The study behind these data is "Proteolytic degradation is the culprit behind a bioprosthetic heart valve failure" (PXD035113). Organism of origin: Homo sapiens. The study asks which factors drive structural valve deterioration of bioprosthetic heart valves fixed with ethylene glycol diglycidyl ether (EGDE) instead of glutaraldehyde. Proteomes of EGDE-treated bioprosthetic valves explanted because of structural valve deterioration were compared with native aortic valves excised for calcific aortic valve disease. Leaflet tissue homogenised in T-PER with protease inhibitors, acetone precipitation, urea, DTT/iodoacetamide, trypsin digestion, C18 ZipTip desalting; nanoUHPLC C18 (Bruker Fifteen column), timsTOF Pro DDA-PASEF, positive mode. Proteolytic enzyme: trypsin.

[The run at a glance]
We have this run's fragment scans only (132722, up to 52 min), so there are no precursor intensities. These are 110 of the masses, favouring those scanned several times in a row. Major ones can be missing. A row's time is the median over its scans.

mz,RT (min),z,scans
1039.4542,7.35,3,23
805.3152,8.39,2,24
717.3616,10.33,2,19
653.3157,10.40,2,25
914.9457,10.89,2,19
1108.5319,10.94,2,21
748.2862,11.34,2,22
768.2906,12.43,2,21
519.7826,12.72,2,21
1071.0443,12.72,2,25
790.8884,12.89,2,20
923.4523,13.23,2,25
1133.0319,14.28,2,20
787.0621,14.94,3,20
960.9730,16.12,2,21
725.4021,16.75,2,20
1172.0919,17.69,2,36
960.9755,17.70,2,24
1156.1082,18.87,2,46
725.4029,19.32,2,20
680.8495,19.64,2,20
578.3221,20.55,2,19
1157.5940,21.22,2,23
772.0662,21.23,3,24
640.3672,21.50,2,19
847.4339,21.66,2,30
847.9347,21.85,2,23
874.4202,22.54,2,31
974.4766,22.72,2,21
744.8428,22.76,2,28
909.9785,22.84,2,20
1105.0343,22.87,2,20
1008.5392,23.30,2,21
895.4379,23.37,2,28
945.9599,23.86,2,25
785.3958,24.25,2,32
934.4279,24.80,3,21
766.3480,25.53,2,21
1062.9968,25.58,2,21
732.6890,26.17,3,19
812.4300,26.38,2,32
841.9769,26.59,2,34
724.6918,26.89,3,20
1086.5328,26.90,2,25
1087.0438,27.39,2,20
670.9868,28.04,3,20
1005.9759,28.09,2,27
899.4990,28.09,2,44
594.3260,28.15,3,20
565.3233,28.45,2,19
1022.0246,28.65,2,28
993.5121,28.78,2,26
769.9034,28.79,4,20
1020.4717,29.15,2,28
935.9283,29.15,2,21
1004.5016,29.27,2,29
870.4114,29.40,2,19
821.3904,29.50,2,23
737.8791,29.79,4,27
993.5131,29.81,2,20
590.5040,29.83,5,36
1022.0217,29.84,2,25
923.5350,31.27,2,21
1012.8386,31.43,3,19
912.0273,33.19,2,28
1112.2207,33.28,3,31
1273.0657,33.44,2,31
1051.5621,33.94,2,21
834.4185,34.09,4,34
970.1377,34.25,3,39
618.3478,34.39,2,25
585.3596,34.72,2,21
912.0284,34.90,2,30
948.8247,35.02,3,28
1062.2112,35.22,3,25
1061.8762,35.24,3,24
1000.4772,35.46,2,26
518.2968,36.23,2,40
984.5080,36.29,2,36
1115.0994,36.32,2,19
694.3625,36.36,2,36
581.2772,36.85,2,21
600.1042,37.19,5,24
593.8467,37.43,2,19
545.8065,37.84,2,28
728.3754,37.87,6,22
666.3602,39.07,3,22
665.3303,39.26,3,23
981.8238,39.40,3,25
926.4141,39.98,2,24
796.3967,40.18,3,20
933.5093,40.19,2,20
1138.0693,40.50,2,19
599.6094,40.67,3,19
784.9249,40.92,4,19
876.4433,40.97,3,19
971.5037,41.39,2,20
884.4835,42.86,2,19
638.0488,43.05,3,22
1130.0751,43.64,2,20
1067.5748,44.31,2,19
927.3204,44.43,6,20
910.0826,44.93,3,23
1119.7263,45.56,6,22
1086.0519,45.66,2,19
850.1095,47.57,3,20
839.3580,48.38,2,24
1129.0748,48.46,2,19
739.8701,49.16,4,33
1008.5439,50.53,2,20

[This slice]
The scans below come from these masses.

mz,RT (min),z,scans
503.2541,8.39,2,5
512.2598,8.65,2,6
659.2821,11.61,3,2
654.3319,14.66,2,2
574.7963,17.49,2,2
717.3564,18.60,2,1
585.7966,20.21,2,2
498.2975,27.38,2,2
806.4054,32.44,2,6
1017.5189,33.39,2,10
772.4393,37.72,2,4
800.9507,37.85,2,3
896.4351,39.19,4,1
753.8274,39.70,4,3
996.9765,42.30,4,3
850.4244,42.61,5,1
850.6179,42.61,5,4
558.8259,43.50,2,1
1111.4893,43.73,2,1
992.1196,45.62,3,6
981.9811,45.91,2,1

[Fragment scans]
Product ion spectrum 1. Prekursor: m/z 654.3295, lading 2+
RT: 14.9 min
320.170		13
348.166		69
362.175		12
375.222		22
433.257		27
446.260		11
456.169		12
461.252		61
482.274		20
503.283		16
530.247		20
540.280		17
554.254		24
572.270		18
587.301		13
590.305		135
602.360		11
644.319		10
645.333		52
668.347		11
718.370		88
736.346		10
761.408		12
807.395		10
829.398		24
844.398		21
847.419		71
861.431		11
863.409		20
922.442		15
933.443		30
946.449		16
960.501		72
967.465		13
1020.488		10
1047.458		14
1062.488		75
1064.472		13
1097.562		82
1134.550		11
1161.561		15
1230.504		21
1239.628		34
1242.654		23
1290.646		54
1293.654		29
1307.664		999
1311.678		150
Peptide: none found

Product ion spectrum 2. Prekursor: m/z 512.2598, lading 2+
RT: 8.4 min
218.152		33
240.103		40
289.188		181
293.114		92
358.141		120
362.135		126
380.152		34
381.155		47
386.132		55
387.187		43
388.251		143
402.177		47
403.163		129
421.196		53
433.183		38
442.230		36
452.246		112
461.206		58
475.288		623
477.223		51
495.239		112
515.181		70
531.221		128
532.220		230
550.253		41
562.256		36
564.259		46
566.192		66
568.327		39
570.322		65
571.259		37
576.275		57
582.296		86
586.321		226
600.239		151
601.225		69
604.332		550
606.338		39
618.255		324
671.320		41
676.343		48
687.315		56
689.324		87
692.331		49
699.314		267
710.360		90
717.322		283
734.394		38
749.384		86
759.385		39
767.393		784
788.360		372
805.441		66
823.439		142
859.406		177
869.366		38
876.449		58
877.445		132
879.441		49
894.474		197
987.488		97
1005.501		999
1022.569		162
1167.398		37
Peptide: QQYESVAAK
P(correct): 99%
Alternatives: none
Identified fragments:
218.152,y_2
289.188,y_3
388.251,y_4
475.288,y_5
604.332,y_6
767.393,y_7
586.321,y_6-H2O
749.384,y_7-H2O
877.445,y_8-H2O
402.177,b_3-H2O
403.163,b_3-NH3
531.221,b_4-H2O
618.255,b_5-H2O
717.322,b_6-H2O
788.360,b_7-H2O
859.406,b_8-H2O
293.114,int(YE)
387.187,int(ESVA)

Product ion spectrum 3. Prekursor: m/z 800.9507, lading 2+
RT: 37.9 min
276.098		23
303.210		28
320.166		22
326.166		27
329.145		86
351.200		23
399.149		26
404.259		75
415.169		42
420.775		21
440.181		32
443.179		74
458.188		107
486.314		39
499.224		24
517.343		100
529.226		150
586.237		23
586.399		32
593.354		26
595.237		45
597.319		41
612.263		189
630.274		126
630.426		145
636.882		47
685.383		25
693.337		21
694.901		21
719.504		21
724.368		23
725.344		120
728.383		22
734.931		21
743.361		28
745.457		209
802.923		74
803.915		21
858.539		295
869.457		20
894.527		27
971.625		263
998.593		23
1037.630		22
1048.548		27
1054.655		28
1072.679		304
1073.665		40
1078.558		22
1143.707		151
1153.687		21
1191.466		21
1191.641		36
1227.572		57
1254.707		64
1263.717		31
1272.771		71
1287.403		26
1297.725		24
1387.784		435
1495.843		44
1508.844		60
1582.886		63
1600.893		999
Peptide: (cam)-GVDEATIIDILTKR
P(correct): 70%
Alternatives: none
Identified fragments:
303.210,y_2
404.259,y_3
517.343,y_4
630.426,y_5
745.457,y_6
858.539,y_7
971.625,y_8
486.314,y_8++
1072.679,y_9
1143.707,y_10
1272.771,y_11
636.882,y_11++
1387.784,y_12
329.145,b_3
458.188,b_4
529.226,b_5
630.274,b_6
743.361,b_7
420.775,y_7-H2O++
1054.655,y_9-H2O
685.383,y_12-H2O++
734.931,y_13-H2O++
440.181,b_4-H2O
612.263,b_6-H2O
725.344,b_7-H2O
1600.893,p

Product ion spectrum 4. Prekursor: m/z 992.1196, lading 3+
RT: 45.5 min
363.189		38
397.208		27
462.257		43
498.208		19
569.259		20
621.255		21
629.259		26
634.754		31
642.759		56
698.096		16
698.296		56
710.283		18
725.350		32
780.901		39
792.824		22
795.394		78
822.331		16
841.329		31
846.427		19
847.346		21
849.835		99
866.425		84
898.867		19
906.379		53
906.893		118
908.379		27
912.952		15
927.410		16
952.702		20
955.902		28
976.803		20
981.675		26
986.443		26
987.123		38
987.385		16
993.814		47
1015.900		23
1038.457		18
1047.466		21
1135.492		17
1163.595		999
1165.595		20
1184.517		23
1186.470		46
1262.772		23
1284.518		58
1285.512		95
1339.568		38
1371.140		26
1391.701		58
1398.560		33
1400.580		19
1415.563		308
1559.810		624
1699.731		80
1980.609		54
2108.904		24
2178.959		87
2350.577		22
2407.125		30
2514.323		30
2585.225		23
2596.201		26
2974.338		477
Peptide: SHC(cam)IAEVENDEMPADLPSLAADFVESK
P(correct): 90%
Alternatives: none
Identified fragments:
363.189,y_3
462.257,y_4
795.394,y_7
866.425,y_8
1163.595,y_11
1391.701,y_13
1559.810,y_15
498.208,b_4
569.259,b_5
698.296,b_6
1284.518,b_11
642.759,b_11++
1415.563,b_12
849.835,b_15++
906.379,b_16++
2108.904,b_19
908.379,b_8-H2O
841.329,b_15-NH3++
986.443,p-NH3+++
2974.338,p
397.208,int(PADL)

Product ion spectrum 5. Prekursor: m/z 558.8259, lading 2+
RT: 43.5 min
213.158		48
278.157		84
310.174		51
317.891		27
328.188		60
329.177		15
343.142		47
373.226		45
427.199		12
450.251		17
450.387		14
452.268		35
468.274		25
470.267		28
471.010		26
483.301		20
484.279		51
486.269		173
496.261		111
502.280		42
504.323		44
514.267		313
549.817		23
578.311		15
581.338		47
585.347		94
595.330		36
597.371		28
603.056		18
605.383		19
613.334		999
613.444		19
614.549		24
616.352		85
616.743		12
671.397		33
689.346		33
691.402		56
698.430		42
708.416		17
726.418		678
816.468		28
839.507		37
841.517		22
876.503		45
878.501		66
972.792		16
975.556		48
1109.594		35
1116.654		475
Peptide: VERVEIIMK
P(correct): 85%
Alternatives: none
Identified fragments:
278.157,y_2
504.323,y_4
484.279,b_4
613.334,b_5
726.418,b_6
839.507,b_7
373.226,y_3-H2O
616.352,y_5-NH3
595.330,b_5-H2O
708.416,b_6-H2O
549.817,p-H2O++
1116.654,p
514.267,int(ERVE)

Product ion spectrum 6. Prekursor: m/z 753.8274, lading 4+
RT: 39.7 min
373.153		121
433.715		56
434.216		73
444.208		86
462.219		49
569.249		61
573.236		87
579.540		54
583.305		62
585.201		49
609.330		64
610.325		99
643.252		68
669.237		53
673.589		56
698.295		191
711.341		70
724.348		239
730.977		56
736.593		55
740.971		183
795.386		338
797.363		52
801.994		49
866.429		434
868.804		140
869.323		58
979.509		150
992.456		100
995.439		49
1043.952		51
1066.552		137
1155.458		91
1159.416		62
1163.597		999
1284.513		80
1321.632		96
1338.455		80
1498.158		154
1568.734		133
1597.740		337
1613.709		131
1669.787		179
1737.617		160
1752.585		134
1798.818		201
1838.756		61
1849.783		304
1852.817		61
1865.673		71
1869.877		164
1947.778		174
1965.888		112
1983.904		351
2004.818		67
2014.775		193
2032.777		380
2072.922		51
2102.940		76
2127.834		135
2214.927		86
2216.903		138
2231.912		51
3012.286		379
Compared with scan 4, this peptide measures about 37.94 Da heavier. The peaks in common include that scan's b_5, b_6, b_11, y_7, y_8 and y_11. Moved by the same mass, divided by the ion's charge: that scan's b_15++ to 868.804, y_15 to 1597.740.
Peptide: SHC(cam)IAEVENDEMPADLPSLAADFVESK with a calcium ion in place of two protons (+37.947 Da) (unlocalised)
P(correct): 90%
Alternatives: none
Identified fragments:
609.330,y_5
724.348,y_6
795.386,y_7
866.429,y_8
433.715,y_8++
979.509,y_9
1066.552,y_10
1163.597,y_11
1597.740,y_15
1043.952,y_19++
569.249,b_5
698.295,b_6
797.363,b_7
1155.458,b_10
1284.513,b_11
868.804,b_15++
3012.286,p

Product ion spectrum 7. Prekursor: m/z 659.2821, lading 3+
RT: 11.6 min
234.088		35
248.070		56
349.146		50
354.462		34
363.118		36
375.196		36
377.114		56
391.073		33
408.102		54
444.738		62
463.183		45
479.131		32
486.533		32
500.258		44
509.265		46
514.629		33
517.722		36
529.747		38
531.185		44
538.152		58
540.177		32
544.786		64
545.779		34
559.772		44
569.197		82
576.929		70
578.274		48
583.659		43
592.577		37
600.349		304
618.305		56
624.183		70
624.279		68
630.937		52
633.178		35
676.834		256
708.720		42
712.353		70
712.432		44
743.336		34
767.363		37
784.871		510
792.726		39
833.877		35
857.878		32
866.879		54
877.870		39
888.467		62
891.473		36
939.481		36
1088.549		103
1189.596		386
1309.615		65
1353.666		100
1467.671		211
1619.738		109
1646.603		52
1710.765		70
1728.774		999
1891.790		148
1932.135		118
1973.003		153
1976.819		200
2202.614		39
Peptide: SC(cam)C(cam)TDYTAEC(cam)KPQVTR
P(correct): 99%
Alternatives: none
Identified fragments:
600.349,y_5
888.467,y_7
444.738,y_7++
509.265,y_8++
1088.549,y_9
544.786,y_9++
1189.596,y_10
676.834,y_11++
1467.671,y_12
784.871,y_13++
1728.774,y_14
576.929,y_14+++
248.070,b_2
408.102,b_3
624.183,b_5
500.258,y_8-H2O++
1710.765,y_14-H2O
377.114,int(C(cam)TD)
540.177,int(C(cam)TDY)

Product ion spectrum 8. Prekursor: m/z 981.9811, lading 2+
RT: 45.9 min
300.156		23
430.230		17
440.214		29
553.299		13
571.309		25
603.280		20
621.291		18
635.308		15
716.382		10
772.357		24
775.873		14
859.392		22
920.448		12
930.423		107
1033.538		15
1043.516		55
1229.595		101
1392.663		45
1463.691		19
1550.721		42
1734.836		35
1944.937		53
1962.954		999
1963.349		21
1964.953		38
Peptide: LDALSAYWIASHTTEER
P(correct): 99%
Alternatives: none
Identified fragments:
635.308,y_5
772.357,y_6
859.392,y_7
930.423,y_8
1043.516,y_9
1229.595,y_10
1392.663,y_11
1463.691,y_12
1550.721,y_13
775.873,y_13++
1734.836,y_15
300.156,b_3
571.309,b_6
920.448,b_8
1033.538,b_9
553.299,b_6-H2O
1962.954,p

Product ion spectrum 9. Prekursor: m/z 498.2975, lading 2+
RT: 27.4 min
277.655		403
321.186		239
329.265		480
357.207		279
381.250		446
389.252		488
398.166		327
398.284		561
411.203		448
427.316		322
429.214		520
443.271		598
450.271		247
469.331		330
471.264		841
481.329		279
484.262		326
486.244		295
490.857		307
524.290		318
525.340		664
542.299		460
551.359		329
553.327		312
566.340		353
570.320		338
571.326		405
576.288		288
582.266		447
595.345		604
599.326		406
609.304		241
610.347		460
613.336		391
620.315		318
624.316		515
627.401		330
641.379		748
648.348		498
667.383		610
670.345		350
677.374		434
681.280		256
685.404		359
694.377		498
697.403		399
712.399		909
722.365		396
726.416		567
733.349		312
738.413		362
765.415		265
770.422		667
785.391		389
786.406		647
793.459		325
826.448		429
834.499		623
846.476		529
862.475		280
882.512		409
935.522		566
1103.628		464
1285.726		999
Peptide: AVILGPPGSGK
P(correct): 75%
Alternatives: none
Identified fragments:
542.299,y_6
599.326,y_7
712.399,y_8
551.359,b_6
524.290,y_6-H2O
694.377,y_8-H2O

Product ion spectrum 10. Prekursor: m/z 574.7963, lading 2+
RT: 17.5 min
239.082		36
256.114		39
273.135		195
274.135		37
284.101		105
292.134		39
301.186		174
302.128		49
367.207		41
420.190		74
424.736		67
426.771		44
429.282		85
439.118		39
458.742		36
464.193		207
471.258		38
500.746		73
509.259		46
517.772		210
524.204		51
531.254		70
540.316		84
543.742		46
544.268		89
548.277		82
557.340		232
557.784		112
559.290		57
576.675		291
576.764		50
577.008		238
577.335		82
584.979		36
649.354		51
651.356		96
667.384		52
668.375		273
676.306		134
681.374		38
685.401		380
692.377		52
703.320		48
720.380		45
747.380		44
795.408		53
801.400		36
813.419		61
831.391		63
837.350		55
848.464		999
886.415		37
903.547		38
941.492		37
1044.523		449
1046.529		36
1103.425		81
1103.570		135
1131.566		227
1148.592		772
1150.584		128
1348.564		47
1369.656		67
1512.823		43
Peptide: NWYQQKPGK
P(correct): 99%
Alternatives: none
Identified fragments:
301.186,y_3
429.282,y_4
557.340,y_5
685.401,y_6
848.464,y_7
424.736,y_7++
517.772,y_8++
464.193,b_3
540.316,y_5-NH3
668.375,y_6-NH3
509.259,y_8-NH3++
284.101,b_2-NH3
273.135,a_2
1148.592,p
420.190,int(YQQ)

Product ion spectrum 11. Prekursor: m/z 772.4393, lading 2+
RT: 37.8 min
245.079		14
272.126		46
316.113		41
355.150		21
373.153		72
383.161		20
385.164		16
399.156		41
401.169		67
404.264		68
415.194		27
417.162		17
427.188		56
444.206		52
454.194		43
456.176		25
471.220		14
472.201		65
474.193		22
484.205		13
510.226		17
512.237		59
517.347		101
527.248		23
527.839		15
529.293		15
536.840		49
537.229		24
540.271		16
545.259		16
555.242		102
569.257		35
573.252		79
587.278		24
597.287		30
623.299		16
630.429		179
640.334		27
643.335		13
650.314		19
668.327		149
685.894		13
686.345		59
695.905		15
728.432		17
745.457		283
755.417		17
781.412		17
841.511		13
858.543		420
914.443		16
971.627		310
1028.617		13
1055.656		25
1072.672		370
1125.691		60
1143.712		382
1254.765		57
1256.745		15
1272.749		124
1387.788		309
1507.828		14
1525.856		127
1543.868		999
Peptide: GVDEATIIDILTKR
P(correct): 99%
Alternatives: none
Identified fragments:
404.264,y_3
517.347,y_4
630.429,y_5
745.457,y_6
858.543,y_7
971.627,y_8
1072.672,y_9
536.840,y_9++
1143.712,y_10
1272.749,y_11
1387.788,y_12
272.126,b_3
401.169,b_4
472.201,b_5
573.252,b_6
686.345,b_7
914.443,b_9
728.432,y_6-NH3
841.511,y_7-NH3
1055.656,y_9-NH3
527.839,y_9-H2O++
1125.691,y_10-H2O
1254.765,y_11-H2O
383.161,b_4-H2O
454.194,b_5-H2O
555.242,b_6-H2O
668.327,b_7-H2O
781.412,b_8-H2O
545.259,a_6
1543.868,p
245.079,int(DE)
316.113,int(DEA)
417.162,int(DEAT)

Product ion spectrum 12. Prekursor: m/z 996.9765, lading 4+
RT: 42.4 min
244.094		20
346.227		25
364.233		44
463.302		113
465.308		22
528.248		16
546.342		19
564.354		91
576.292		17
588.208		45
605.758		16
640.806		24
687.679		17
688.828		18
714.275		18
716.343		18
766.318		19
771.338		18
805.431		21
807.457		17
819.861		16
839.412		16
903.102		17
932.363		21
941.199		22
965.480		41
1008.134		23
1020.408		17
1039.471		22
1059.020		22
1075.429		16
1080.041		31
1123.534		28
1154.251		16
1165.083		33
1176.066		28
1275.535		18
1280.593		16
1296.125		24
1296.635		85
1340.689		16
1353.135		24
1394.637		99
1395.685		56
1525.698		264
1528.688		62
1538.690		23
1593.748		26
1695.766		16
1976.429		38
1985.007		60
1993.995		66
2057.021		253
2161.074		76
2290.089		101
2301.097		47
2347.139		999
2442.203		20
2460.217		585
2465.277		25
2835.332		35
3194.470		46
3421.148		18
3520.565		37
Peptide: HLIVTPSGC(cam)GEQ(deam)NMIGMTPTVIAVHYLDETEQWEK
P(correct): 80%
Alternatives: none
Identified fragments:
1080.041,y_18++
2290.089,y_19
2347.139,y_20
2460.217,y_21
1296.125,y_22++
1353.135,y_23++
364.233,b_3
463.302,b_4
564.354,b_5
965.480,b_9
1280.593,b_12
640.806,b_12++
1394.637,b_13
1525.698,b_14
1695.766,b_16
1165.083,y_20-H2O++
2442.203,y_21-H2O
346.227,b_3-H2O
546.342,b_5-H2O
688.828,b_13-H2O++
1395.685,b_26-H2O++
244.094,int(Q(deam)N)
588.208,int(PSGC(cam)GE)

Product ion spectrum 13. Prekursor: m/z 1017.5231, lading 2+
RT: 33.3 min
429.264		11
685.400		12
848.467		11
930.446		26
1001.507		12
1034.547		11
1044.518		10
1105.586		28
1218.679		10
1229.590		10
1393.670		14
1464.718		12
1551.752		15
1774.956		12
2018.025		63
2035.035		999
Peptide: no reliable match

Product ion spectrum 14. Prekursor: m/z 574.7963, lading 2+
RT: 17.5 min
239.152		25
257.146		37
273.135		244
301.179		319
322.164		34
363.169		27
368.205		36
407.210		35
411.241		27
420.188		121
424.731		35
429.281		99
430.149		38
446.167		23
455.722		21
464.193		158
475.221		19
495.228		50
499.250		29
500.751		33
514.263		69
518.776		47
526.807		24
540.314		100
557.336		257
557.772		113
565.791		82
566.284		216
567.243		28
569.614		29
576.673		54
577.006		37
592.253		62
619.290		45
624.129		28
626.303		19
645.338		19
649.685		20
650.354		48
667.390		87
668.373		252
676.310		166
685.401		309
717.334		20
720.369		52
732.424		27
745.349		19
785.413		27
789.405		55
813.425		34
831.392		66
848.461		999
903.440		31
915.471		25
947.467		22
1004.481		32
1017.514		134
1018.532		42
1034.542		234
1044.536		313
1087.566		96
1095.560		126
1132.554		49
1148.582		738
The same precursor as scan 10 and at about the same time. The peaks in common include that scan's b_3, y_4, y_5, y_6, y_7 and y_7++.
Peptide: NWYQQKPGK
P(correct): 99%
Alternatives: none
Identified fragments:
429.281,y_4
557.336,y_5
685.401,y_6
848.461,y_7
424.731,y_7++
1034.542,y_8
464.193,b_3
592.253,b_4
540.314,y_5-NH3
668.373,y_6-NH3
1017.514,y_8-NH3
273.135,a_2
565.791,p-H2O++
566.284,p-NH3++
1148.582,p
420.188,int(YQQ)

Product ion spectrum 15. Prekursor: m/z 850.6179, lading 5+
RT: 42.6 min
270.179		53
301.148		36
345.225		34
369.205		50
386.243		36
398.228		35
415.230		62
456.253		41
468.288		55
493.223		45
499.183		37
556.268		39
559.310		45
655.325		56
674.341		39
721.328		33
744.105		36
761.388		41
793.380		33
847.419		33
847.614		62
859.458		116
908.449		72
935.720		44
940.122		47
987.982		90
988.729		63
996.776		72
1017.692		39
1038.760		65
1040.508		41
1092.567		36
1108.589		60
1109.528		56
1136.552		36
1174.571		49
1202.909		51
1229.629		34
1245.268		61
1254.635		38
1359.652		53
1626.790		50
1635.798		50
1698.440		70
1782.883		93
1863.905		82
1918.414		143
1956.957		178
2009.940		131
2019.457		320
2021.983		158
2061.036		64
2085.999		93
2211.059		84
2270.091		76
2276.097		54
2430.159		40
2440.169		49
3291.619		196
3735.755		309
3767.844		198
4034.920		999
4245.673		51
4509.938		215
Peptide: VLSNVESGFSLKPC(cam)ALSEIGC(cam)HMN(deam)IFQHLAFSDVDVAR
P(correct): 70%
Alternatives: VLSNVESGFSLKPC(cam)ALSEIGC(cam)HMNIFQ(deam)HLAFSDVDVAR (prob. 15%)
Identified fragments, taking the likeliest candidate:
345.225,y_3
674.341,y_6
761.388,y_7
908.449,y_8
1092.567,y_10
1229.629,y_11
1863.905,y_16
1109.528,y_19++
1918.414,y_34++
1635.798,b_29++
2009.940,y_36-H2O++
1626.790,b_29-H2O++

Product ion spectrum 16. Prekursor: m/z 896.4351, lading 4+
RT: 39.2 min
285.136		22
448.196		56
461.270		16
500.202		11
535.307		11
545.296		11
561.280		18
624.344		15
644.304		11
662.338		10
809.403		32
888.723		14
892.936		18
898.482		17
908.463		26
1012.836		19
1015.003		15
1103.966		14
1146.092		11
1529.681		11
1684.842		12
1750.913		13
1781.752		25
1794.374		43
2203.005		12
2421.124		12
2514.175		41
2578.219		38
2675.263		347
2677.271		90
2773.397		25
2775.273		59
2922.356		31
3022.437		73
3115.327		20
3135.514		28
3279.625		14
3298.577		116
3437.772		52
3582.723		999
Peptide: FHYLTFVPSAEDFYDC(cam)RVEHWGLDQPLLK
P(correct): 90%
Alternatives: none
Identified fragments:
535.307,y_9++
1750.913,y_14
1015.003,y_16++
2578.219,y_21
2675.263,y_22
3022.437,y_25
3135.514,y_26
3298.577,y_27
285.136,b_2
448.196,b_3
561.280,b_4
662.338,b_5
809.403,b_6
908.463,b_7
3582.723,p
500.202,int(PSAED)

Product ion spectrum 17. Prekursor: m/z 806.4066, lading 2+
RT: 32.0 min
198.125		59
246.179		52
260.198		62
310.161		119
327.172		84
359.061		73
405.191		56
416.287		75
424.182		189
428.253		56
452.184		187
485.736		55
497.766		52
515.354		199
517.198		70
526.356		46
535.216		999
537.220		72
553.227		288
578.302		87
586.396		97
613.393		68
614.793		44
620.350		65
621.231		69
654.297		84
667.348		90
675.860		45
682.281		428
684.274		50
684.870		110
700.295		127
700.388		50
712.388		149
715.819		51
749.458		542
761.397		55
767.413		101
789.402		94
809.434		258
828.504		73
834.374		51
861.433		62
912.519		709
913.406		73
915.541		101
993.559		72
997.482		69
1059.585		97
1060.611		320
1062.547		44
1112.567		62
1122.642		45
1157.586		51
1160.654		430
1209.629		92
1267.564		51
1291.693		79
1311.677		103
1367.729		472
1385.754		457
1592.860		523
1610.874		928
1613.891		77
Peptide: ED(-h2o)PQTFYYAVAVVK
P(correct): 45%
Alternatives: E(-h2o)DPQTFYYAVAVVK (prob. 40%)
Identified fragments, taking the likeliest candidate:
246.179,y_2
416.287,y_4
515.354,y_5
586.396,y_6
749.458,y_7
912.519,y_8
1059.585,y_9
1160.654,y_10
1385.754,y_12
452.184,b_4
553.227,b_5
700.295,b_6
1267.564,b_11
1367.729,y_12-H2O
684.870,y_12-NH3++
535.216,b_5-H2O
682.281,b_6-H2O
424.182,a_4

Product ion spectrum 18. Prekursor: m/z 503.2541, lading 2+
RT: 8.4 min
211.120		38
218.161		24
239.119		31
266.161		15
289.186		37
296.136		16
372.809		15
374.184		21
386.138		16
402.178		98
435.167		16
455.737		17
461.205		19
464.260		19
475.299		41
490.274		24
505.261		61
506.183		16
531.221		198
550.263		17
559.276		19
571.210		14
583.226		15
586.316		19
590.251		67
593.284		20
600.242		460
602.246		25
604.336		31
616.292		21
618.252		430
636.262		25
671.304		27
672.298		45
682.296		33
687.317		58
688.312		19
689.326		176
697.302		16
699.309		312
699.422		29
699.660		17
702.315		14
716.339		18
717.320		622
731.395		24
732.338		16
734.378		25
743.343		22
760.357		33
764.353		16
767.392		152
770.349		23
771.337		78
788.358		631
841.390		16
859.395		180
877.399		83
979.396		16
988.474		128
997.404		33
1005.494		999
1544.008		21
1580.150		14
Peptide: not identified

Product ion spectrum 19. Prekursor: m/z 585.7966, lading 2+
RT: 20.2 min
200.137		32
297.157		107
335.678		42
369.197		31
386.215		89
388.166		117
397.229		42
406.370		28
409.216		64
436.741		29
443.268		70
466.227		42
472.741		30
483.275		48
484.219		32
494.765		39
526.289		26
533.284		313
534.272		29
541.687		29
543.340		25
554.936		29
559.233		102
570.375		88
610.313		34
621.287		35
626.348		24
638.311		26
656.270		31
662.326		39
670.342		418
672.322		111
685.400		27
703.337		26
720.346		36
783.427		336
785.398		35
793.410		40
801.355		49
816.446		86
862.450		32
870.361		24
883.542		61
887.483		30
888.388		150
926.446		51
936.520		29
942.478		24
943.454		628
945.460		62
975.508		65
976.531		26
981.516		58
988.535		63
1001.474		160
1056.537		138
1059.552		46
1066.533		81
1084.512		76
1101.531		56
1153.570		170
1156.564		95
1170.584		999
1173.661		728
Peptide: NLC(cam)LHFNPR
P(correct): 99%
Alternatives: none
Identified fragments:
386.215,y_3
533.284,y_4
670.342,y_5
335.678,y_5++
783.427,y_6
943.454,y_7
1056.537,y_8
388.166,b_3
638.311,b_5
484.219,b_4-NH3
621.287,b_5-NH3
200.137,a_2
610.313,a_5
1170.584,p

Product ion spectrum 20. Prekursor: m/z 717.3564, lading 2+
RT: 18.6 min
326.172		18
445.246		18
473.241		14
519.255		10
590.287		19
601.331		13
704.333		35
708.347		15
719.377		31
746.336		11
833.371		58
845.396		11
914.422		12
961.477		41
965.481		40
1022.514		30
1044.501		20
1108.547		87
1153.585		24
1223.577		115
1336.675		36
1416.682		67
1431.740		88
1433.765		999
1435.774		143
Peptide: PLDFKENAEQSR
P(correct): 99%
Alternatives: none
Identified fragments:
519.255,y_4
590.287,y_5
704.333,y_6
833.371,y_7
961.477,y_8
1108.547,y_9
1223.577,y_10
1336.675,y_11
326.172,b_3
473.241,b_4
601.331,b_5
1044.501,b_9
445.246,a_4
708.347,p-H2O++

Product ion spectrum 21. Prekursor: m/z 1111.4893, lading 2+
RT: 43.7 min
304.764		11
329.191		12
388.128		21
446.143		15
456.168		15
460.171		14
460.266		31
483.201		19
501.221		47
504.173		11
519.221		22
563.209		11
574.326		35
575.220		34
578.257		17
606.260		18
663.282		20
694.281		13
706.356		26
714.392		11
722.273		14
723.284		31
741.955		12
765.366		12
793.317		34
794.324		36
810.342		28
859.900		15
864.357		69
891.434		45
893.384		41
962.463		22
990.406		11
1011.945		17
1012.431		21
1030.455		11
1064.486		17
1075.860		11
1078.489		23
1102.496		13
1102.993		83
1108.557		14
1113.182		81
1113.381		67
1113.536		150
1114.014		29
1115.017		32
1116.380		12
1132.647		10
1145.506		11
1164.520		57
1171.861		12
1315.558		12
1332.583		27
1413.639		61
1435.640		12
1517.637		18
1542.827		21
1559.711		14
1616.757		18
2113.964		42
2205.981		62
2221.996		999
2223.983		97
Peptide: LSC(cam)SASGFTFSS(fo)YAMHWVR
P(correct): 30%
Alternatives: LSC(cam)SASGFTFS(fo)SYAMHWVR (prob. 10%)
Identified fragments, taking the likeliest candidate:
460.266,y_3
962.463,y_7
1164.520,y_9
1559.711,y_12
1616.757,y_13
519.221,b_5
606.260,b_6
663.282,b_7
810.342,b_8
1145.506,b_11
501.221,b_5-H2O
893.384,b_9-H2O
578.257,a_6
1102.496,p-H2O++
1102.993,p-NH3++

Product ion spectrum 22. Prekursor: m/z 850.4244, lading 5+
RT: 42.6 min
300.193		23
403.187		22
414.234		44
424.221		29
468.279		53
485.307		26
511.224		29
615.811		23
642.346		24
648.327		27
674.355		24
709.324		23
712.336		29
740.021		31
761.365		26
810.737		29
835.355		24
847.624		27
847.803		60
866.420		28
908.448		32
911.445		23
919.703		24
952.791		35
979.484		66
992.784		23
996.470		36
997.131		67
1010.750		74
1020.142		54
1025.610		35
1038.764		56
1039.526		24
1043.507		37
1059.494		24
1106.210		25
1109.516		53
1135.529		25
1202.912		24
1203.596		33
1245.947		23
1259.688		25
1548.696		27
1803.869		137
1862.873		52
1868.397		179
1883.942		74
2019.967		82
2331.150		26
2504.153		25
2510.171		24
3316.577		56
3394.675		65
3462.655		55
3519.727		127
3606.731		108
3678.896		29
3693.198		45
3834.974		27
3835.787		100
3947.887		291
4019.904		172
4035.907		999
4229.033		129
Peptide: VLSNVESGFSLKPC(cam)ALSEIGC(cam)HMNIFQHLAFSDVDVAR
P(correct): 90%
Alternatives: none
Identified fragments:
674.355,y_6
908.448,y_8
979.484,y_9
996.470,y_26+++
3462.655,y_30
3519.727,y_31
3606.731,y_32
1803.869,y_32++
1202.912,y_32+++
1868.397,y_33++
1245.947,y_33+++
4035.907,y_36
300.193,b_3
414.234,b_4
642.346,b_6

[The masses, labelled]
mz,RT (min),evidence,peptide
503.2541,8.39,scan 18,not assigned
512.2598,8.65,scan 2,QQYESVAAK
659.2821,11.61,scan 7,SC(cam)C(cam)TDYTAEC(cam)KPQVTR
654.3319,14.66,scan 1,not assigned
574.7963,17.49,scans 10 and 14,NWYQQKPGK
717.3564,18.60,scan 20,PLDFKENAEQSR
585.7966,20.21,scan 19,NLC(cam)LHFNPR
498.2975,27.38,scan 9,AVILGPPGSGK (uncertain)
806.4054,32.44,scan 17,ED(-h2o)PQTFYYAVAVVK (site uncertain)
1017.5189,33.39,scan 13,not assigned
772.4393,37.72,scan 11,GVDEATIIDILTKR
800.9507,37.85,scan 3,(cam)-GVDEATIIDILTKR (uncertain)
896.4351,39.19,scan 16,FHYLTFVPSAEDFYDC(cam)RVEHWGLDQPLLK
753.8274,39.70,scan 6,"SHC(cam)IAEVENDEMPADLPSLAADFVESK and a calcium ion in place of two protons (+37.947 Da), position not fixed by the fragments"
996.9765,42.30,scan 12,HLIVTPSGC(cam)GEQ(deam)NMIGMTPTVIAVHYLDETEQWEK (uncertain)
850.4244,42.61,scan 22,VLSNVESGFSLKPC(cam)ALSEIGC(cam)HMNIFQHLAFSDVDVAR
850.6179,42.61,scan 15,VLSNVESGFSLKPC(cam)ALSEIGC(cam)HMN(deam)IFQHLAFSDVDVAR (site uncertain)
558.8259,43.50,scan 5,VERVEIIMK
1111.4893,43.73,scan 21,LSC(cam)SASGFTFSS(fo)YAMHWVR (only a guess)
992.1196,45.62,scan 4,SHC(cam)IAEVENDEMPADLPSLAADFVESK
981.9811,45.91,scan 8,LDALSAYWIASHTTEER